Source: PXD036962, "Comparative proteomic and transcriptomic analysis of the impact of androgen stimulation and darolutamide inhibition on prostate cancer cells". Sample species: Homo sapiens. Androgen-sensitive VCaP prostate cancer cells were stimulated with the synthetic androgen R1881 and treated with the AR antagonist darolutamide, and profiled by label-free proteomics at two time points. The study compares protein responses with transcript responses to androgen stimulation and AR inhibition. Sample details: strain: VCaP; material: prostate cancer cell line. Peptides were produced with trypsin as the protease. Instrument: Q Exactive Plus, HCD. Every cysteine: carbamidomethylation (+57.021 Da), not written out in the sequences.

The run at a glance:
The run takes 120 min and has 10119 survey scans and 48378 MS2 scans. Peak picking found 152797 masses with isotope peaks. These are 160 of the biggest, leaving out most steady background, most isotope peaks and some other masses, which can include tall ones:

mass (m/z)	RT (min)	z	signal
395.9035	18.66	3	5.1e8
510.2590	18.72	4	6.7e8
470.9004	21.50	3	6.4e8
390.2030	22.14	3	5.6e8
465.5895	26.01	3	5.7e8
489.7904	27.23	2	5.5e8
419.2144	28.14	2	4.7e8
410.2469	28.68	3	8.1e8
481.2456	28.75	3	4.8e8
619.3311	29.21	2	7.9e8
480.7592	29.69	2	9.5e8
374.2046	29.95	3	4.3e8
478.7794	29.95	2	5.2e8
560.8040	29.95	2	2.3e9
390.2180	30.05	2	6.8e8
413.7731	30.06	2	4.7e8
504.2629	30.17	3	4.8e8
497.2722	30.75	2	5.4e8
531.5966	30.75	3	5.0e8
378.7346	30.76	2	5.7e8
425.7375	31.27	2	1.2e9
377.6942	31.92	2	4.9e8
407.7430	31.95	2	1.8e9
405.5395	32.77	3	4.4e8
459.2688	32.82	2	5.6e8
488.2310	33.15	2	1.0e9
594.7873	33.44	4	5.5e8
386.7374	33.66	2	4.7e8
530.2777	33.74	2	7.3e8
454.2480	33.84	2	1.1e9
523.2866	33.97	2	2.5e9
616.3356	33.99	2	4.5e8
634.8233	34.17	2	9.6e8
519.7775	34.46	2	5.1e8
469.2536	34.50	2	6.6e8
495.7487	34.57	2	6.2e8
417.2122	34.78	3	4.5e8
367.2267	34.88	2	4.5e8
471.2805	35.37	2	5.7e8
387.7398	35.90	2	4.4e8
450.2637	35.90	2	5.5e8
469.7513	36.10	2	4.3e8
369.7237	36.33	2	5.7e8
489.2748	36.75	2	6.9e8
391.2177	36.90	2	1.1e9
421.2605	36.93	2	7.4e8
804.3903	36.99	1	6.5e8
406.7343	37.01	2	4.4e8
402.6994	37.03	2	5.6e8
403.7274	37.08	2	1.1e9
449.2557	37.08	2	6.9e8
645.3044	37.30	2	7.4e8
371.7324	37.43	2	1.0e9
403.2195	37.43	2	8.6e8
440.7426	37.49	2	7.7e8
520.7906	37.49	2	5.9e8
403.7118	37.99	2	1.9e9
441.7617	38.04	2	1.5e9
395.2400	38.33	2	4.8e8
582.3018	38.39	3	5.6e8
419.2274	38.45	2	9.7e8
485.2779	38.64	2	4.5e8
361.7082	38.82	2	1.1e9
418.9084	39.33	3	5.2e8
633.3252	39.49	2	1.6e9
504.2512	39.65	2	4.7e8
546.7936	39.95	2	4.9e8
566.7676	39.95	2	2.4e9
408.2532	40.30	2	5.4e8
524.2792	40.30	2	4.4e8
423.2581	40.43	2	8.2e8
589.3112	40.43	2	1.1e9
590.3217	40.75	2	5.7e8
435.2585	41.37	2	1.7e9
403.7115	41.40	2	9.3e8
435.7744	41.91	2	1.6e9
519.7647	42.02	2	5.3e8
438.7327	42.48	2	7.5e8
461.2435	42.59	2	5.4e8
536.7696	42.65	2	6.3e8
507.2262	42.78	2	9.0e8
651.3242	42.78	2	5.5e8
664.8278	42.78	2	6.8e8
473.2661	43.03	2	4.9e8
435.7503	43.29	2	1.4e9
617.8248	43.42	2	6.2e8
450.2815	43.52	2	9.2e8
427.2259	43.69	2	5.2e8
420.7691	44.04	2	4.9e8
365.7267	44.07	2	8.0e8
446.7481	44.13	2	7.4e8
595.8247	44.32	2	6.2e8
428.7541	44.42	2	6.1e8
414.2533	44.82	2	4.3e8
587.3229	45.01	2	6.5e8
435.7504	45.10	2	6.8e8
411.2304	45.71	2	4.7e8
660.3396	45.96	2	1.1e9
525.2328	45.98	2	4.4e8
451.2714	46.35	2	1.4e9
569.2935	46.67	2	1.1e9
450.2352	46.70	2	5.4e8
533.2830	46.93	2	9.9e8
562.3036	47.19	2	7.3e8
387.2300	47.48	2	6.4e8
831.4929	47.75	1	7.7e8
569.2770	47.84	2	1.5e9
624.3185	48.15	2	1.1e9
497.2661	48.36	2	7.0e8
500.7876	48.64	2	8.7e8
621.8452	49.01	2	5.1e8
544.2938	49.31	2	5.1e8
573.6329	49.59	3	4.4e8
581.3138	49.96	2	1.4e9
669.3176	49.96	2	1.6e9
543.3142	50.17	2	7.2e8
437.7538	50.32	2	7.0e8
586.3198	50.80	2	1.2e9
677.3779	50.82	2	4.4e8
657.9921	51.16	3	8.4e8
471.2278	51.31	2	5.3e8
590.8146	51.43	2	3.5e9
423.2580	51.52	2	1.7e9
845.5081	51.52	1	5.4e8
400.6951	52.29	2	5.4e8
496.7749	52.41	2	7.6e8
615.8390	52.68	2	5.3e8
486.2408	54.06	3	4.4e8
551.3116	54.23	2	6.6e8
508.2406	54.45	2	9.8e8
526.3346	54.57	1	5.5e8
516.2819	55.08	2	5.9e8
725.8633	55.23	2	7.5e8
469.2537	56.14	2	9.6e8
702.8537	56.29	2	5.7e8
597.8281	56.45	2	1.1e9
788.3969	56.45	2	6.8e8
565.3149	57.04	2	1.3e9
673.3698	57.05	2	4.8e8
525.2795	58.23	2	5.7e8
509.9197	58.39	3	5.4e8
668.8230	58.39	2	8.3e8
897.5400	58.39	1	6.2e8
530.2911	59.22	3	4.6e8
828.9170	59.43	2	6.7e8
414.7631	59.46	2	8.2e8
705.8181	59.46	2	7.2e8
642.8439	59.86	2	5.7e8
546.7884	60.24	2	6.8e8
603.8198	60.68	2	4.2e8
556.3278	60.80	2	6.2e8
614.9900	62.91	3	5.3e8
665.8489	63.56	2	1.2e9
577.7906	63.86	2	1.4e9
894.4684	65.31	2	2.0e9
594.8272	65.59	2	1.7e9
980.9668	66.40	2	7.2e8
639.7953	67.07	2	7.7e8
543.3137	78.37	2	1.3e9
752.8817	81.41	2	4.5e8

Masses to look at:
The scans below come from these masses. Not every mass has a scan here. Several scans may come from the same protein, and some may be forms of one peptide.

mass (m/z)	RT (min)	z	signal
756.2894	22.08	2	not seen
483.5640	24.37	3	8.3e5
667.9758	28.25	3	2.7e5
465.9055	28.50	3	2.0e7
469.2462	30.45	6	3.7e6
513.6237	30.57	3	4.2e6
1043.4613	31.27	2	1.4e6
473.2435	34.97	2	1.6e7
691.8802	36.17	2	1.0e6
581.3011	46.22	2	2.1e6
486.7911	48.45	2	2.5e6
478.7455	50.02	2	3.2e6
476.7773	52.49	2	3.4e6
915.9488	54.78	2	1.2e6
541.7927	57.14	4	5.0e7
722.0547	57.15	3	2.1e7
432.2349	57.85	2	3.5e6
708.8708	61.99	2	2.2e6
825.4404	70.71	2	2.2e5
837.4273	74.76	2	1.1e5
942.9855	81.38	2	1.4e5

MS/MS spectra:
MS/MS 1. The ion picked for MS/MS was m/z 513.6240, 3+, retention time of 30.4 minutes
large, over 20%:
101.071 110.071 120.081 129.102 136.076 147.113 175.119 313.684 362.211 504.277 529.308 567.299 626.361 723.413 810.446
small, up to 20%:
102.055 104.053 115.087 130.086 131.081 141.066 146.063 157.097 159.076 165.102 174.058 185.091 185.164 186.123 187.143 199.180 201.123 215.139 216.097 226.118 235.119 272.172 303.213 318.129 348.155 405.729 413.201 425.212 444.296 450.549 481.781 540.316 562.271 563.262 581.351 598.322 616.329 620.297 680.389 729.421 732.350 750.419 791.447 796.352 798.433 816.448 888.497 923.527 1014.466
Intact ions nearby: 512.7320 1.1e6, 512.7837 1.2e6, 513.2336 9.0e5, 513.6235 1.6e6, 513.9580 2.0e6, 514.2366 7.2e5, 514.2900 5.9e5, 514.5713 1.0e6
Peak identities: 626.361 y5, 723.413 y6, 175.119 y1, 362.211 y6(2+), 529.308 y4, 810.446 y7, 313.684 y5(2+), 616.329 b6, 303.213 y2, 186.123 b2, 598.322 b6-18, 798.433 b8-18, 923.527 y8, 816.448 b8, 102.055 immonium E, 405.729 y7(2+), 318.129 internal SET
Putative peptide: GKSETILSPPPEKR - 99%
From: Core histone macro-H2A.2 (MACROH2A2, Q9P0M6)

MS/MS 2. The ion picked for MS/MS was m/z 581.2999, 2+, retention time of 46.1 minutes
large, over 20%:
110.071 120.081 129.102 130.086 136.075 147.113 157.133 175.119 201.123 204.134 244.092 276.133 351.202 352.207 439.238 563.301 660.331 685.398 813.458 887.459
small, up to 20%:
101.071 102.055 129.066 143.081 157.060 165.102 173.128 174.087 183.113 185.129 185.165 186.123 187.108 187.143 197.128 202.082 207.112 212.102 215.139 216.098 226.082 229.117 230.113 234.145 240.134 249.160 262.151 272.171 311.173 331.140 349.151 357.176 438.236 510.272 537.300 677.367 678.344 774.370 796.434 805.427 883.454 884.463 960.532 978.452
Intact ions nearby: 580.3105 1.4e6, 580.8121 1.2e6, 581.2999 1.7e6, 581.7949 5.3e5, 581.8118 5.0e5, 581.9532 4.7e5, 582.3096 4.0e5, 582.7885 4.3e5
Peak identities: 129.102 y1-18, 147.113 y1, 130.086 y1-17, 244.092 b2, 660.331 y6-17, 216.098 a2, 101.071 immonium Q, 102.055 immonium E, 677.367 y6, 234.145 y2, 357.176 b3, 226.082 b2-18, 805.427 y7
Putative peptide: NELQMQLASK - 70%
From: Rho-associated protein kinase 1 (ROCK1, Q13464), if the peptide is right

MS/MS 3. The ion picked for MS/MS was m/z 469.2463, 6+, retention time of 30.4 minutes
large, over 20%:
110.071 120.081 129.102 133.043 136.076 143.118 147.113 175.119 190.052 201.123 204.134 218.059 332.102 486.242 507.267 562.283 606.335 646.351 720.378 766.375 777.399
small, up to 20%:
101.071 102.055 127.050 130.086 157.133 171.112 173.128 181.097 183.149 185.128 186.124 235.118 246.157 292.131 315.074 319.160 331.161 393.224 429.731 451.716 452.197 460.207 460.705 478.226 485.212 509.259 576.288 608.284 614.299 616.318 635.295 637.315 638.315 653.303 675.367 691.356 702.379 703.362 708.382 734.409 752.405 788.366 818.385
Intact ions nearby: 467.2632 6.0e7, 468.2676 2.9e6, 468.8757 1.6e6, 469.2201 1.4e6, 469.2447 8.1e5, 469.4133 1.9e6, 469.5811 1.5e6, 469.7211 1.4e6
Peak identities: 129.102 y1-18, 110.071 immonium H, 204.134 y2, 147.113 y1, 130.086 y1-17, 331.161 b3, 691.356 y12(2+), 102.055 immonium E, 186.124 y2-18, 703.362 precursor(4+), 319.160 y3
Putative peptide: KSDLDTSKPLSEKPITHKVEEEDGK - 90%
From: Solute carrier family 12 member 2 (SLC12A2, P55011)

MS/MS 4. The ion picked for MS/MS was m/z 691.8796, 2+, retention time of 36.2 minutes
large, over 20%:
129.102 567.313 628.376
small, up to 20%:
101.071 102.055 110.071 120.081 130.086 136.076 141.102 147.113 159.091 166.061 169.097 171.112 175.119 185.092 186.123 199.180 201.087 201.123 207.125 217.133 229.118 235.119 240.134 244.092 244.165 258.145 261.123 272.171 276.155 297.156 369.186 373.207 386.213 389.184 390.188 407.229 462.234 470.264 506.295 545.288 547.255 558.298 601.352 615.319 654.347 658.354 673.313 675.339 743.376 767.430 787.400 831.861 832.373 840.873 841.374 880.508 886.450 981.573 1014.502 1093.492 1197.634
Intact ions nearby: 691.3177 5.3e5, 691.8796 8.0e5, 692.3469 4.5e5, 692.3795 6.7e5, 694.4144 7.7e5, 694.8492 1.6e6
Compared with scan 1, the neutral mass is about 156.11 Da lighter. Recurring here: that scan's b2. Moved by the same mass: that scan's y2 to 147.113 (y1 here), y4 to 373.207 (y3 here), y5 to 470.264 (y4 here), y6 to 567.313 (y5 here), y7 to 654.347 (y6 here).
Peak identities: 129.102 y1-18, 567.313 y5, 147.113 y1, 186.123 b2, 470.264 y4, 1197.634 y11, 654.347 y6, 130.086 y1-17, 767.430 y7, 258.145 y2-18, 373.207 y3, 102.055 immonium E, 276.155 y2, 169.097 b2-17, 880.508 y8
Putative peptide: GKSETILSPPPEK - 99%
From: Core histone macro-H2A.2 (MACROH2A2, Q9P0M6)

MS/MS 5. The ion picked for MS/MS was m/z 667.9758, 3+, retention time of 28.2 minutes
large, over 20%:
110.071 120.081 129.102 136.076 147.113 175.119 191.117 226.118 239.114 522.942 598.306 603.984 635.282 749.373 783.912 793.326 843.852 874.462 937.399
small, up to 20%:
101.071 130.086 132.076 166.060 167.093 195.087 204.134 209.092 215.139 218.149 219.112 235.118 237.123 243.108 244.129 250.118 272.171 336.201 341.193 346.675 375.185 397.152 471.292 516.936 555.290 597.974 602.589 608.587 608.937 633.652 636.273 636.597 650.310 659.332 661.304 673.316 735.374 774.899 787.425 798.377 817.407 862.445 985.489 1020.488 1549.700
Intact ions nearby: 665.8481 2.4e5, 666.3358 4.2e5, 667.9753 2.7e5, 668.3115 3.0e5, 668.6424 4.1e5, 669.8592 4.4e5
Peak identities: no ion series assigned
Putative peptide: none found

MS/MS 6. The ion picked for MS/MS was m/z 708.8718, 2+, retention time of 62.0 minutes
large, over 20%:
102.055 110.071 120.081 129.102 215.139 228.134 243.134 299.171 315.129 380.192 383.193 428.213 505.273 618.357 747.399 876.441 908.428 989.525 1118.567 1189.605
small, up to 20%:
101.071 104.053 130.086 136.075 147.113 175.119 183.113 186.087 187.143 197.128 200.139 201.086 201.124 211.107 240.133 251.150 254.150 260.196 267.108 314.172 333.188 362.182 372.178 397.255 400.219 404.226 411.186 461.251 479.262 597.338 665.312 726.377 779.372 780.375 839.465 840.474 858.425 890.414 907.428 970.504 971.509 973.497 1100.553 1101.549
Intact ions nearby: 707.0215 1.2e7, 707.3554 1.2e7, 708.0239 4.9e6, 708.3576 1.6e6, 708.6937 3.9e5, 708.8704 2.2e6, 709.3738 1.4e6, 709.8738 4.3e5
Peak identities: 876.441 y8, 989.525 y9, 228.134 b2, 1189.605 y11, 747.399 y7, 299.171 b3, 618.357 y6, 1118.567 y10, 505.273 y5, 428.213 b4, 102.055 immonium E, 215.139 internal LT, 243.134 internal EI, 315.129 internal NAE, 1101.549 y10-17, 175.119 y1, 1100.553 y10-18, 411.186 b4-17, 211.107 b2-17, 186.087 internal NA, 404.226 y4, 201.086 internal AE, 971.509 y9-18, 372.178 internal EIE, 858.425 y8-18, 200.139 a2, 197.128 internal LT-18, 333.188 y3, 314.172 internal AEI, 187.143 internal LT-28, 400.219 a4
Putative peptide: LNAEIEELTASAR - 99%
From: PRELI domain containing protein 3B (PRELID3B, Q9Y3B1)

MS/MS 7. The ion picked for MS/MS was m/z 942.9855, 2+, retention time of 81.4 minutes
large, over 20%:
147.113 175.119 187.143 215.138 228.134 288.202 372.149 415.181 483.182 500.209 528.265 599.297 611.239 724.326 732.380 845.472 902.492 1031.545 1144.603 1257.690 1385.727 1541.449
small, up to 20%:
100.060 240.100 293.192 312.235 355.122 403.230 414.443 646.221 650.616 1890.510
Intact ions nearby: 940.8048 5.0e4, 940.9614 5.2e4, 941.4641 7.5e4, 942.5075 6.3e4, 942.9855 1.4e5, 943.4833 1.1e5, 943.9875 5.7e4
Peak identities: 288.202 y2, 902.492 y8, 1031.545 y9, 732.380 y6, 1144.603 y10, 1257.690 y11, 175.119 y1, 483.182 b4-17, 372.149 b3, 500.209 b4, 724.326 b6-17, 611.239 b5-17, 845.472 y7, 403.230 y3, 355.122 b3-17
Putative peptide: QDQQQLLEGISELDIR - 99%
From: TRPM8 channel-associated factor 2 (TCAF2, A6NFQ2)

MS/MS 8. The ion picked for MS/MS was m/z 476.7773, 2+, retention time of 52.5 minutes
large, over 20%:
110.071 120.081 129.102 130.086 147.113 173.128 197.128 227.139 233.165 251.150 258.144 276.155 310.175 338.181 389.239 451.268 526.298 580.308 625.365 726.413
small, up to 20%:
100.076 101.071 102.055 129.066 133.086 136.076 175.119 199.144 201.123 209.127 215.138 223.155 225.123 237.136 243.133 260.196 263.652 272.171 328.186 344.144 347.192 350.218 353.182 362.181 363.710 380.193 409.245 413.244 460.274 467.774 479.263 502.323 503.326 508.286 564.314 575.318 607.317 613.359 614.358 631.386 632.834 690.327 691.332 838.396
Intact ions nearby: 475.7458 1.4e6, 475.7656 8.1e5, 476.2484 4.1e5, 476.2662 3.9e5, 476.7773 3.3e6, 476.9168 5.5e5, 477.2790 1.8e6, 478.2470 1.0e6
Peak identities: 726.413 y6, 526.298 y4, 147.113 y1, 129.102 y1-18, 338.181 internal TVH, 130.086 y1-17, 625.365 y5, 110.071 immonium H, 227.139 b2, 251.150 internal HL, 310.175 b3-18, 173.128 internal VT-28, 389.239 y3, 276.155 y2, 258.144 y2-18, 451.268 internal TVHL, 363.710 y6(2+), 215.138 internal LE-28, 201.123 internal VT, 350.218 internal VHL, 380.193 internal HLE, 199.144 a2, 564.314 b5, 328.186 b3, 362.181 internal HLE-18, 237.136 internal VH, 223.155 internal HL-28, 409.245 b4-18, 508.286 y4-18, 243.133 internal LE, 102.055 immonium E, 100.076 a1, 225.123 internal LE-18, 263.652 y4(2+), 413.244 y7(2+), 479.263 internal VHLE, 467.774 precursor-18(2+), 209.127 b2-18
Putative peptide: [Formyl]-VVTVHLEK - 90%
From: Nuclear migration protein nudC (NUDC, Q9Y266)

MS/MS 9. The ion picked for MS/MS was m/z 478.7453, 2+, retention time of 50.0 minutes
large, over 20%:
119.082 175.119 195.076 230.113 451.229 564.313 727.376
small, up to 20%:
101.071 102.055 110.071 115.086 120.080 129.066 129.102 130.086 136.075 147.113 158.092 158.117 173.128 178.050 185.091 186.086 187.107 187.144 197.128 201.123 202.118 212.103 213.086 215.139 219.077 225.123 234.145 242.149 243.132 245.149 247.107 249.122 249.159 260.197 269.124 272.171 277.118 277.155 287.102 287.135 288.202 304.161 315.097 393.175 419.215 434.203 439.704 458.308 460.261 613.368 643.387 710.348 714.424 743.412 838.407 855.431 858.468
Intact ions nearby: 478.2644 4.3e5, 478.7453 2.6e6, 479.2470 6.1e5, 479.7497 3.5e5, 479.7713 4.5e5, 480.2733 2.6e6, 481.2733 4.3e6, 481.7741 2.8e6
Peak identities: 727.376 y5, 230.113 b2, 175.119 y1, 564.313 y4, 451.229 y3, 838.407 y6-17, 120.080 immonium F, 136.075 immonium Y, 434.203 y3-17, 304.161 y2, 212.103 b2-18, 419.215 y6-18(2+), 277.155 internal YL, 101.071 immonium Q, 287.135 y2-17, 277.118 internal FE, 102.055 immonium E, 249.159 internal YL-28, 158.092 y1-17, 710.348 y5-17, 213.086 b2-17, 855.431 y6, 393.175 b3, 249.122 internal FE-28, 202.118 a2
Putative peptide: TQYLFER - 99%
From: Heparan-sulfate 6-O-sulfotransferase 1 (HS6ST1, O60243)

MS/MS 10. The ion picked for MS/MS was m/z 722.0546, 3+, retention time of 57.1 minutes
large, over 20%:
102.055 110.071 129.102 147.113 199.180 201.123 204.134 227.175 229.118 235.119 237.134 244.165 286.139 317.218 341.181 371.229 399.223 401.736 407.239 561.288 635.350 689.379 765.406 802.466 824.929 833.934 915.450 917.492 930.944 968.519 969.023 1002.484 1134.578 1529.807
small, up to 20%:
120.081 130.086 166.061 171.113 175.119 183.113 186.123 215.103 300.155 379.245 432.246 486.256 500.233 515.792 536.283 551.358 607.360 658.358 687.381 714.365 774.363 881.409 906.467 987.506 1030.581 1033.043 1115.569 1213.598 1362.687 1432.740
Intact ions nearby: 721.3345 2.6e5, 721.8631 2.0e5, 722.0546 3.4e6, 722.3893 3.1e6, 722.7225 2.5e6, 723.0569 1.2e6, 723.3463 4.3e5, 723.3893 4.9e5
Peak identities: 201.123 a2, 129.102 y1-18, 229.118 b2, 286.139 b3, 765.406 y14(2+), 317.218 y3, 110.071 immonium H, 204.134 y2, 917.492 y8, 689.379 y6, 1529.807 y14, 371.229 a4, 1134.578 b11, 237.134 internal VH, 235.119 internal HP, 561.288 y5, 969.023 y18(2+) isotope, 802.466 y7, 147.113 y1, 407.239 internal GIVH, 635.350 b6, 399.223 b4, 824.929 y15-18(2+), 968.519 y18(2+), 102.055 immonium E, 401.736 y7(2+), 833.934 y15(2+), 432.246 y4, 130.086 y1-17, 486.256 internal DLKE, 1362.687 b13, 1030.581 y9, 300.155 internal EGI, 515.792 y9(2+), 1033.043 y19(2+), 500.233 internal PTTAE, 171.113 internal GI, 1432.740 y13, 186.123 y2-18
Putative peptide: VEGIVHPTTAEIDLKEDIGK - 99%
From: Core histone macro-H2A.2 (MACROH2A2, Q9P0M6)

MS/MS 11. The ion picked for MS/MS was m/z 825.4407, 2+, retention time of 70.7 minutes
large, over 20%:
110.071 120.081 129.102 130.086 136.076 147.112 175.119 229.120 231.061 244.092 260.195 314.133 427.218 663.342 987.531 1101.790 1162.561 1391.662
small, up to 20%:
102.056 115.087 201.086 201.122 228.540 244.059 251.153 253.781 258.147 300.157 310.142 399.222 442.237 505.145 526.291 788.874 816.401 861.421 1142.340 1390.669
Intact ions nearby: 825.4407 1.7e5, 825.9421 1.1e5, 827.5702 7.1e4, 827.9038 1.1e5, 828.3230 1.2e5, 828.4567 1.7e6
Peak identities: 314.133 b3, 987.531 y9, 110.071 immonium H, 129.102 y1-18, 147.112 y1, 260.195 y2, 427.218 b4, 663.342 b6, 1162.561 b11, 130.086 y1-17, 1391.662 b13 isotope, 229.120 a2, 526.291 b5, 1390.669 b13, 102.056 immonium E, 399.222 a4, 201.086 internal AE
Putative peptide: [Formyl]-VEGIVHPTTAEIDLK - 90%
From: Core histone macro-H2A.2 (MACROH2A2, Q9P0M6)

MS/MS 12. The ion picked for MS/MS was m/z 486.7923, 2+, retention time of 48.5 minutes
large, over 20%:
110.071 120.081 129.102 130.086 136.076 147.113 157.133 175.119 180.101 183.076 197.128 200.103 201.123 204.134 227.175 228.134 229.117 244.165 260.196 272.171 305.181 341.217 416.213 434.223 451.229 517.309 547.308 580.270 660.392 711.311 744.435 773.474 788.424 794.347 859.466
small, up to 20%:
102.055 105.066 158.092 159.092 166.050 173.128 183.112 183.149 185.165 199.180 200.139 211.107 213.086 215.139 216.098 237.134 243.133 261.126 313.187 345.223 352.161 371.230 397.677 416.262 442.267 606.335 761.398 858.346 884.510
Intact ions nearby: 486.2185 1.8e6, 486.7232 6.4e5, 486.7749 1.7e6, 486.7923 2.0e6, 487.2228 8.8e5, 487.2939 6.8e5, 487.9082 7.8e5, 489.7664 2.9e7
Peak identities: 200.103 b2, 773.474 y7, 129.102 y1-18, 147.113 y1, 183.076 b2-17, 547.308 y5, 660.392 y6, 201.123 y2-17, 305.181 y3, 416.213 y4-18, 130.086 y1-17, 434.223 y4, 313.187 b3, 884.510 y8-17, 102.055 immonium E, 200.139 y2-18, 442.267 y8-18(2+)
Putative peptide: AQLLLESAK - 99%
From: Heparan-sulfate 6-O-sulfotransferase 1 (HS6ST1, O60243)

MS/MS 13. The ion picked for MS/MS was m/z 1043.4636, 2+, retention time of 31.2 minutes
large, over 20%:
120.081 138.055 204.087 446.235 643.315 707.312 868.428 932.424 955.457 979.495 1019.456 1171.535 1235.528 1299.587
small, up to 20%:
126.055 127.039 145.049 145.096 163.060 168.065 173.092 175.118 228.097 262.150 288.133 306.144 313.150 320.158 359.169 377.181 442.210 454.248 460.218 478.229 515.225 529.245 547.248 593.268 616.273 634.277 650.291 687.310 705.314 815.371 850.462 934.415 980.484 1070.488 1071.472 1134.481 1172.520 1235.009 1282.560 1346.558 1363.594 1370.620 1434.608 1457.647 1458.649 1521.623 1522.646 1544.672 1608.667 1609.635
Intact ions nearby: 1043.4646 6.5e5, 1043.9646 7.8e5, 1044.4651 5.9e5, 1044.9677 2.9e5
Peak identities: 446.235 y4, 932.424 y9, 868.428 y9-64, 1019.456 y10, 1235.528 y12, 955.457 y10-64, 120.081 immonium F, 1171.535 y12-64, 707.312 y7, 1299.587 y13-64, 643.315 y7-64, 1070.488 y11-64, 1134.481 y11, 1370.620 y14-64, 1363.594 y13, 173.092 b2, 262.150 y2, 288.133 internal FGT-18, 650.291 y6, 175.118 y1, 377.181 b4, 460.218 b5-18, 1346.558 y13-17, 547.248 b6-18, 306.144 internal FGT, 705.314 b8-18, 359.169 b4-18, 934.415 b10-18, 145.096 a2, 634.277 b7-18, 320.158 b3, 593.268 y5, 478.229 b5, 313.150 internal SPQ
Putative peptide: TAFGTSSAQTDSPQGGM[Oxidation]PSSR - 99%
From: Zinc finger protein 217 (ZNF217, O75362)

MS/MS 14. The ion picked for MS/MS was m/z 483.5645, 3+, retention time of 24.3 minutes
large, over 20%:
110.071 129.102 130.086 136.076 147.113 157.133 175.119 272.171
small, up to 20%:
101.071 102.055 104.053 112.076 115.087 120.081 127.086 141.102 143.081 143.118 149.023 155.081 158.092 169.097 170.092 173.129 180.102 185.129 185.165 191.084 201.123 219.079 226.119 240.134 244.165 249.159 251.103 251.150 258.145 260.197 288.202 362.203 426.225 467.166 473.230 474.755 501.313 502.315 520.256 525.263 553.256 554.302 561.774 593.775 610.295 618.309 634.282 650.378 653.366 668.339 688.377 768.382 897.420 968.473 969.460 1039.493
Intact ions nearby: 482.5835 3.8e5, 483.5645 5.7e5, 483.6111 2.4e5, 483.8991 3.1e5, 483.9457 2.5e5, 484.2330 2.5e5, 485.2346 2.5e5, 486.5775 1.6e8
Peak identities: no ion series assigned
Putative peptide: not identified

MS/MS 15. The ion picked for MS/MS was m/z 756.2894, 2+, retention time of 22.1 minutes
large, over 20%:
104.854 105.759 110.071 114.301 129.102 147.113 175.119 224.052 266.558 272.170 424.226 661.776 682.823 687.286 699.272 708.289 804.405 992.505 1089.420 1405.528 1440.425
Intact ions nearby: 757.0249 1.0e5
Peak identities: no ion series assigned
Putative peptide: no reliable match

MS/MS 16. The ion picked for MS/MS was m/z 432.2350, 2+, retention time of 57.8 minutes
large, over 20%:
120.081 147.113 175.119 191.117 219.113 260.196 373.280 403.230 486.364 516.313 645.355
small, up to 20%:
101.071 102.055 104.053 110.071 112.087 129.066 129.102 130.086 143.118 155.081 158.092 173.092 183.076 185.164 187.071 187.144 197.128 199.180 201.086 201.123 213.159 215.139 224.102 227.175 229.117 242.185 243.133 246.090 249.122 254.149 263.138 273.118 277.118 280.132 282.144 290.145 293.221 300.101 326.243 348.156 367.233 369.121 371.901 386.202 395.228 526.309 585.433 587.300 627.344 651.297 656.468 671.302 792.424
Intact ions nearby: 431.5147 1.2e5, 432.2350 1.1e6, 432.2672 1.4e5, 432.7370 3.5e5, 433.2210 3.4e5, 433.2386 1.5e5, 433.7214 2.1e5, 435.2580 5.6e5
Peak identities: 120.081 immonium F, 191.117 a2, 645.355 y5, 516.313 y4, 175.119 y1, 219.113 b2, 403.230 y3, 627.344 y5-18, 227.175 internal IL, 199.180 internal IL-28, 290.145 y2, 215.139 internal EI-28, 277.118 internal FE, 273.118 y2-17, 386.202 y3-17, 102.055 immonium E, 249.122 internal FE-28, 792.424 y6, 348.156 b3, 243.133 internal EI, 158.092 y1-17, 229.117 internal LD, 201.123 internal LD-28, 112.087 immonium R-17
Putative peptide: AFEILDR - 99%
From: Kinesin-like protein KIF16B (KIF16B, Q96L93)

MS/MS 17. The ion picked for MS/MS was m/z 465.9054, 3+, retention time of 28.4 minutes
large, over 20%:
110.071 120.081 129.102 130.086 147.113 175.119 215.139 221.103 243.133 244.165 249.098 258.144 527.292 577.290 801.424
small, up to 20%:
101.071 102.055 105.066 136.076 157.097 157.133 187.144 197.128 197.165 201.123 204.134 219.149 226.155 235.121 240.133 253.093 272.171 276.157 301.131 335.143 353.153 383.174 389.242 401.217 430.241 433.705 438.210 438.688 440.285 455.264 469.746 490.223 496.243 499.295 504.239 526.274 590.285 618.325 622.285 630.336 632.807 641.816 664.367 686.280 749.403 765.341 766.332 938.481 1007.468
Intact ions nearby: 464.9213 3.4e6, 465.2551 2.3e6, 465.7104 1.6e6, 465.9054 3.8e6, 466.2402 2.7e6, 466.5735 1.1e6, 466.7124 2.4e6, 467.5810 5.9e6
Peak identities: 129.102 y1-18, 110.071 immonium H, 215.139 a2, 120.081 immonium F, 147.113 y1, 130.086 y1-17, 258.144 y2-18, 243.133 b2, 801.424 y6, 577.290 y9(2+), 102.055 immonium E, 664.367 y5, 469.746 y7(2+), 632.807 y10-18(2+), 276.157 y2, 938.481 y7, 101.071 immonium Q, 499.295 y4-18, 641.816 y10(2+), 504.239 b8(2+), 526.274 internal HFQI, 1007.468 b8, 401.217 y6(2+), 389.242 y3
Putative peptide: LESQHHFQIEK - 99%
From: Threonine synthase-like 1 (THNSL1, Q8IYQ7)

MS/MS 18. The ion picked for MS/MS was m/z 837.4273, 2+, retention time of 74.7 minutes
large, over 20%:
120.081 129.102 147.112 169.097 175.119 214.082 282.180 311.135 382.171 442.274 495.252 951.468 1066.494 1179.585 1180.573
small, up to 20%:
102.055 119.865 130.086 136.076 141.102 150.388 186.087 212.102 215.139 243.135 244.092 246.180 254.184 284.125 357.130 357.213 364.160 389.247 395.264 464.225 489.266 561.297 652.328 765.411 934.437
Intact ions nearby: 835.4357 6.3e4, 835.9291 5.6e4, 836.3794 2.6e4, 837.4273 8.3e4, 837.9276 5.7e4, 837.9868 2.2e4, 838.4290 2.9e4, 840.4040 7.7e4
Peak identities: 382.171 b4, 311.135 b3, 169.097 internal PA, 1179.585 y10, 1066.494 y9, 214.082 b2, 147.112 y1, 282.180 internal PAI, 495.252 b5, 129.102 y1-18, 951.468 y8, 141.102 internal PA-28, 652.328 y5, 765.411 y6, 215.139 internal EL-28, 364.160 b4-18, 244.092 internal NE, 489.266 y4, 136.076 immonium Y, 357.213 y3-18, 186.087 a2, 395.264 internal PAII, 130.086 y1-17, 102.055 immonium E, 246.180 y2, 243.135 internal EL
Putative peptide: [Formyl]-GQPAIIDGELYNEVK - 90%
From: Nuclear migration protein nudC (NUDC, Q9Y266)

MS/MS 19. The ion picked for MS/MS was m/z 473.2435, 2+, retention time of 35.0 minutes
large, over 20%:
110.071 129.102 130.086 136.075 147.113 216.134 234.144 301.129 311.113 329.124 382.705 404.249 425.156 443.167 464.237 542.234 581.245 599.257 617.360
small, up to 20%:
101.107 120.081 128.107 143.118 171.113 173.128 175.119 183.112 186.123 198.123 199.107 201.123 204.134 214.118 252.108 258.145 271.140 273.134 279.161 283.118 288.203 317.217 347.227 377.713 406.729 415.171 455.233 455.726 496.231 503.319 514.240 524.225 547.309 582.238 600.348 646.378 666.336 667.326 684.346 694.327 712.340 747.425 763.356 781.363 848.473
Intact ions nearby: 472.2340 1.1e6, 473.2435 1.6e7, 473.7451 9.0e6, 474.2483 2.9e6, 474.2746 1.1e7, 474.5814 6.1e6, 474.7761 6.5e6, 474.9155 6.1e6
Peak identities: 110.071 immonium H, 129.102 y1-18, 234.144 y2, 443.167 b3, 147.113 y1, 599.257 b5, 130.086 y1-17, 329.124 b2, 617.360 y6, 301.129 a2, 464.237 precursor-18(2+), 581.245 b5-18, 542.234 b4, 216.134 y2-18, 404.249 y4, 311.113 b2-18, 425.156 b3-18, 136.075 immonium Y, 173.128 internal LS-28, 377.713 y7(2+), 524.225 b4-18, 503.319 y5, 271.140 internal NVG, 214.118 internal NV, 201.123 internal LS, 514.240 a4, 694.327 b6-18, 171.113 internal GL, 186.123 internal NV-28, 684.346 a6, 347.227 y3, 712.340 b6, 781.363 b7-18, 252.108 internal HN, 415.171 a3, 258.145 internal GLS, 183.112 internal LS-18, 101.107 immonium K, 143.118 internal GL-28
Putative peptide: [Formyl]-YHNVGLSK - 85%
From: Heterogeneous nuclear ribonucleoprotein D0 (HNRNPD, Q14103)

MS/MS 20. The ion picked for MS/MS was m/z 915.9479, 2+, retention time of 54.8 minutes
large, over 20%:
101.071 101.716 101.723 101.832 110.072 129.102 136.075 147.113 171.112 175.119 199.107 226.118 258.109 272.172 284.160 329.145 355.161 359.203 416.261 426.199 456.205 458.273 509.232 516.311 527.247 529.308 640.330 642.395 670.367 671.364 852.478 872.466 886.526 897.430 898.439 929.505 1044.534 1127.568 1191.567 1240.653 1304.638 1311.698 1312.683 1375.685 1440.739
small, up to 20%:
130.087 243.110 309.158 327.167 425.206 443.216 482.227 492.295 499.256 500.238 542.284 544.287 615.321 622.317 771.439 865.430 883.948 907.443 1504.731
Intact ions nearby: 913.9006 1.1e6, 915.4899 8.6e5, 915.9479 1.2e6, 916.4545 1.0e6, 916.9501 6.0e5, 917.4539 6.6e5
Peak identities: 175.119 y1, 359.203 y3, 1127.568 y11-64, 929.505 y9, 1191.567 y11, 527.247 b5, 101.071 immonium Q, 529.308 y5, 1044.534 y10, 1240.653 y12-64, 226.118 internal PQ, 456.205 b4, 355.161 internal PQE, 272.172 y2, 1311.698 y13-64, 1304.638 y12, 426.199 internal PQEA, 1375.685 y13, 171.112 a2, 642.395 y6, 640.330 b6, 329.145 internal QEA, 458.273 y4, 199.107 b2, 284.160 internal VSP, 1440.739 y14-64, 258.109 internal QE, 509.232 b5-18, 771.439 y7, 327.167 b3, 1504.731 y14, 865.430 y16(2+), 622.317 b6-18, 907.443 precursor-17(2+), 309.158 b3-18, 883.948 precursor-64(2+)
Putative peptide: TPQEAIM[Oxidation]DGTEIAVSPR - 99%
From: E3 ubiquitin-protein ligase RING1 (RING1, Q06587)

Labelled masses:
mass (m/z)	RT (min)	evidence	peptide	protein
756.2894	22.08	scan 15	not assigned	-
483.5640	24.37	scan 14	not assigned	-
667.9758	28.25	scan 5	not assigned	-
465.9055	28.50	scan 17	LESQHHFQIEK	THNSL1
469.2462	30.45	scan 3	KSDLDTSKPLSEKPITHKVEEEDGK	SLC12A2
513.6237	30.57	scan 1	GKSETILSPPPEKR	MACROH2A2
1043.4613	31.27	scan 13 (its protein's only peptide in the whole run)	TAFGTSSAQTDSPQGGM[Oxidation]PSSR	ZNF217 (rests on one peptide)
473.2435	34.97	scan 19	[Formyl]-YHNVGLSK	HNRNPD
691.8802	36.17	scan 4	GKSETILSPPPEK	MACROH2A2
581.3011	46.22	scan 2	NELQMQLASK (uncertain)	ROCK1, if the peptide is right
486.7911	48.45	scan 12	AQLLLESAK	HS6ST1
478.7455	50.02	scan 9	TQYLFER	HS6ST1
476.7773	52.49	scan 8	[Formyl]-VVTVHLEK	NUDC
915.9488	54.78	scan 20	TPQEAIM[Oxidation]DGTEIAVSPR	RING1
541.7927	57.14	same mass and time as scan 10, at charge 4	VEGIVHPTTAEIDLKEDIGK	MACROH2A2
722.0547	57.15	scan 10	VEGIVHPTTAEIDLKEDIGK	MACROH2A2
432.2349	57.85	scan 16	AFEILDR	KIF16B
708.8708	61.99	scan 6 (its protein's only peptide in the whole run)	LNAEIEELTASAR	PRELID3B (rests on one peptide)
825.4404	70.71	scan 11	[Formyl]-VEGIVHPTTAEIDLK	MACROH2A2
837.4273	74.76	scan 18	[Formyl]-GQPAIIDGELYNEVK	NUDC
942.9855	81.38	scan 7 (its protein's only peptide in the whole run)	QDQQQLLEGISELDIR	TCAF2 (rests on one peptide)

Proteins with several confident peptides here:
- Scans 1, 4, 10 and 11: 4 peptides of Core histone macro-H2A.2 (MACROH2A2, Q9P0M6). These scans cover residues 122-135 and 212-231 of its 372 residues.
- Scans 8 and 18: 2 peptides of Nuclear migration protein nudC (NUDC, Q9Y266). These scans cover residues 213-227 and 240-247 of its 331 residues.
- Scans 9 and 12: 2 peptides of Heparan-sulfate 6-O-sulfotransferase 1 (HS6ST1, O60243). These scans cover residues 274-282 and 300-306 of its 411 residues.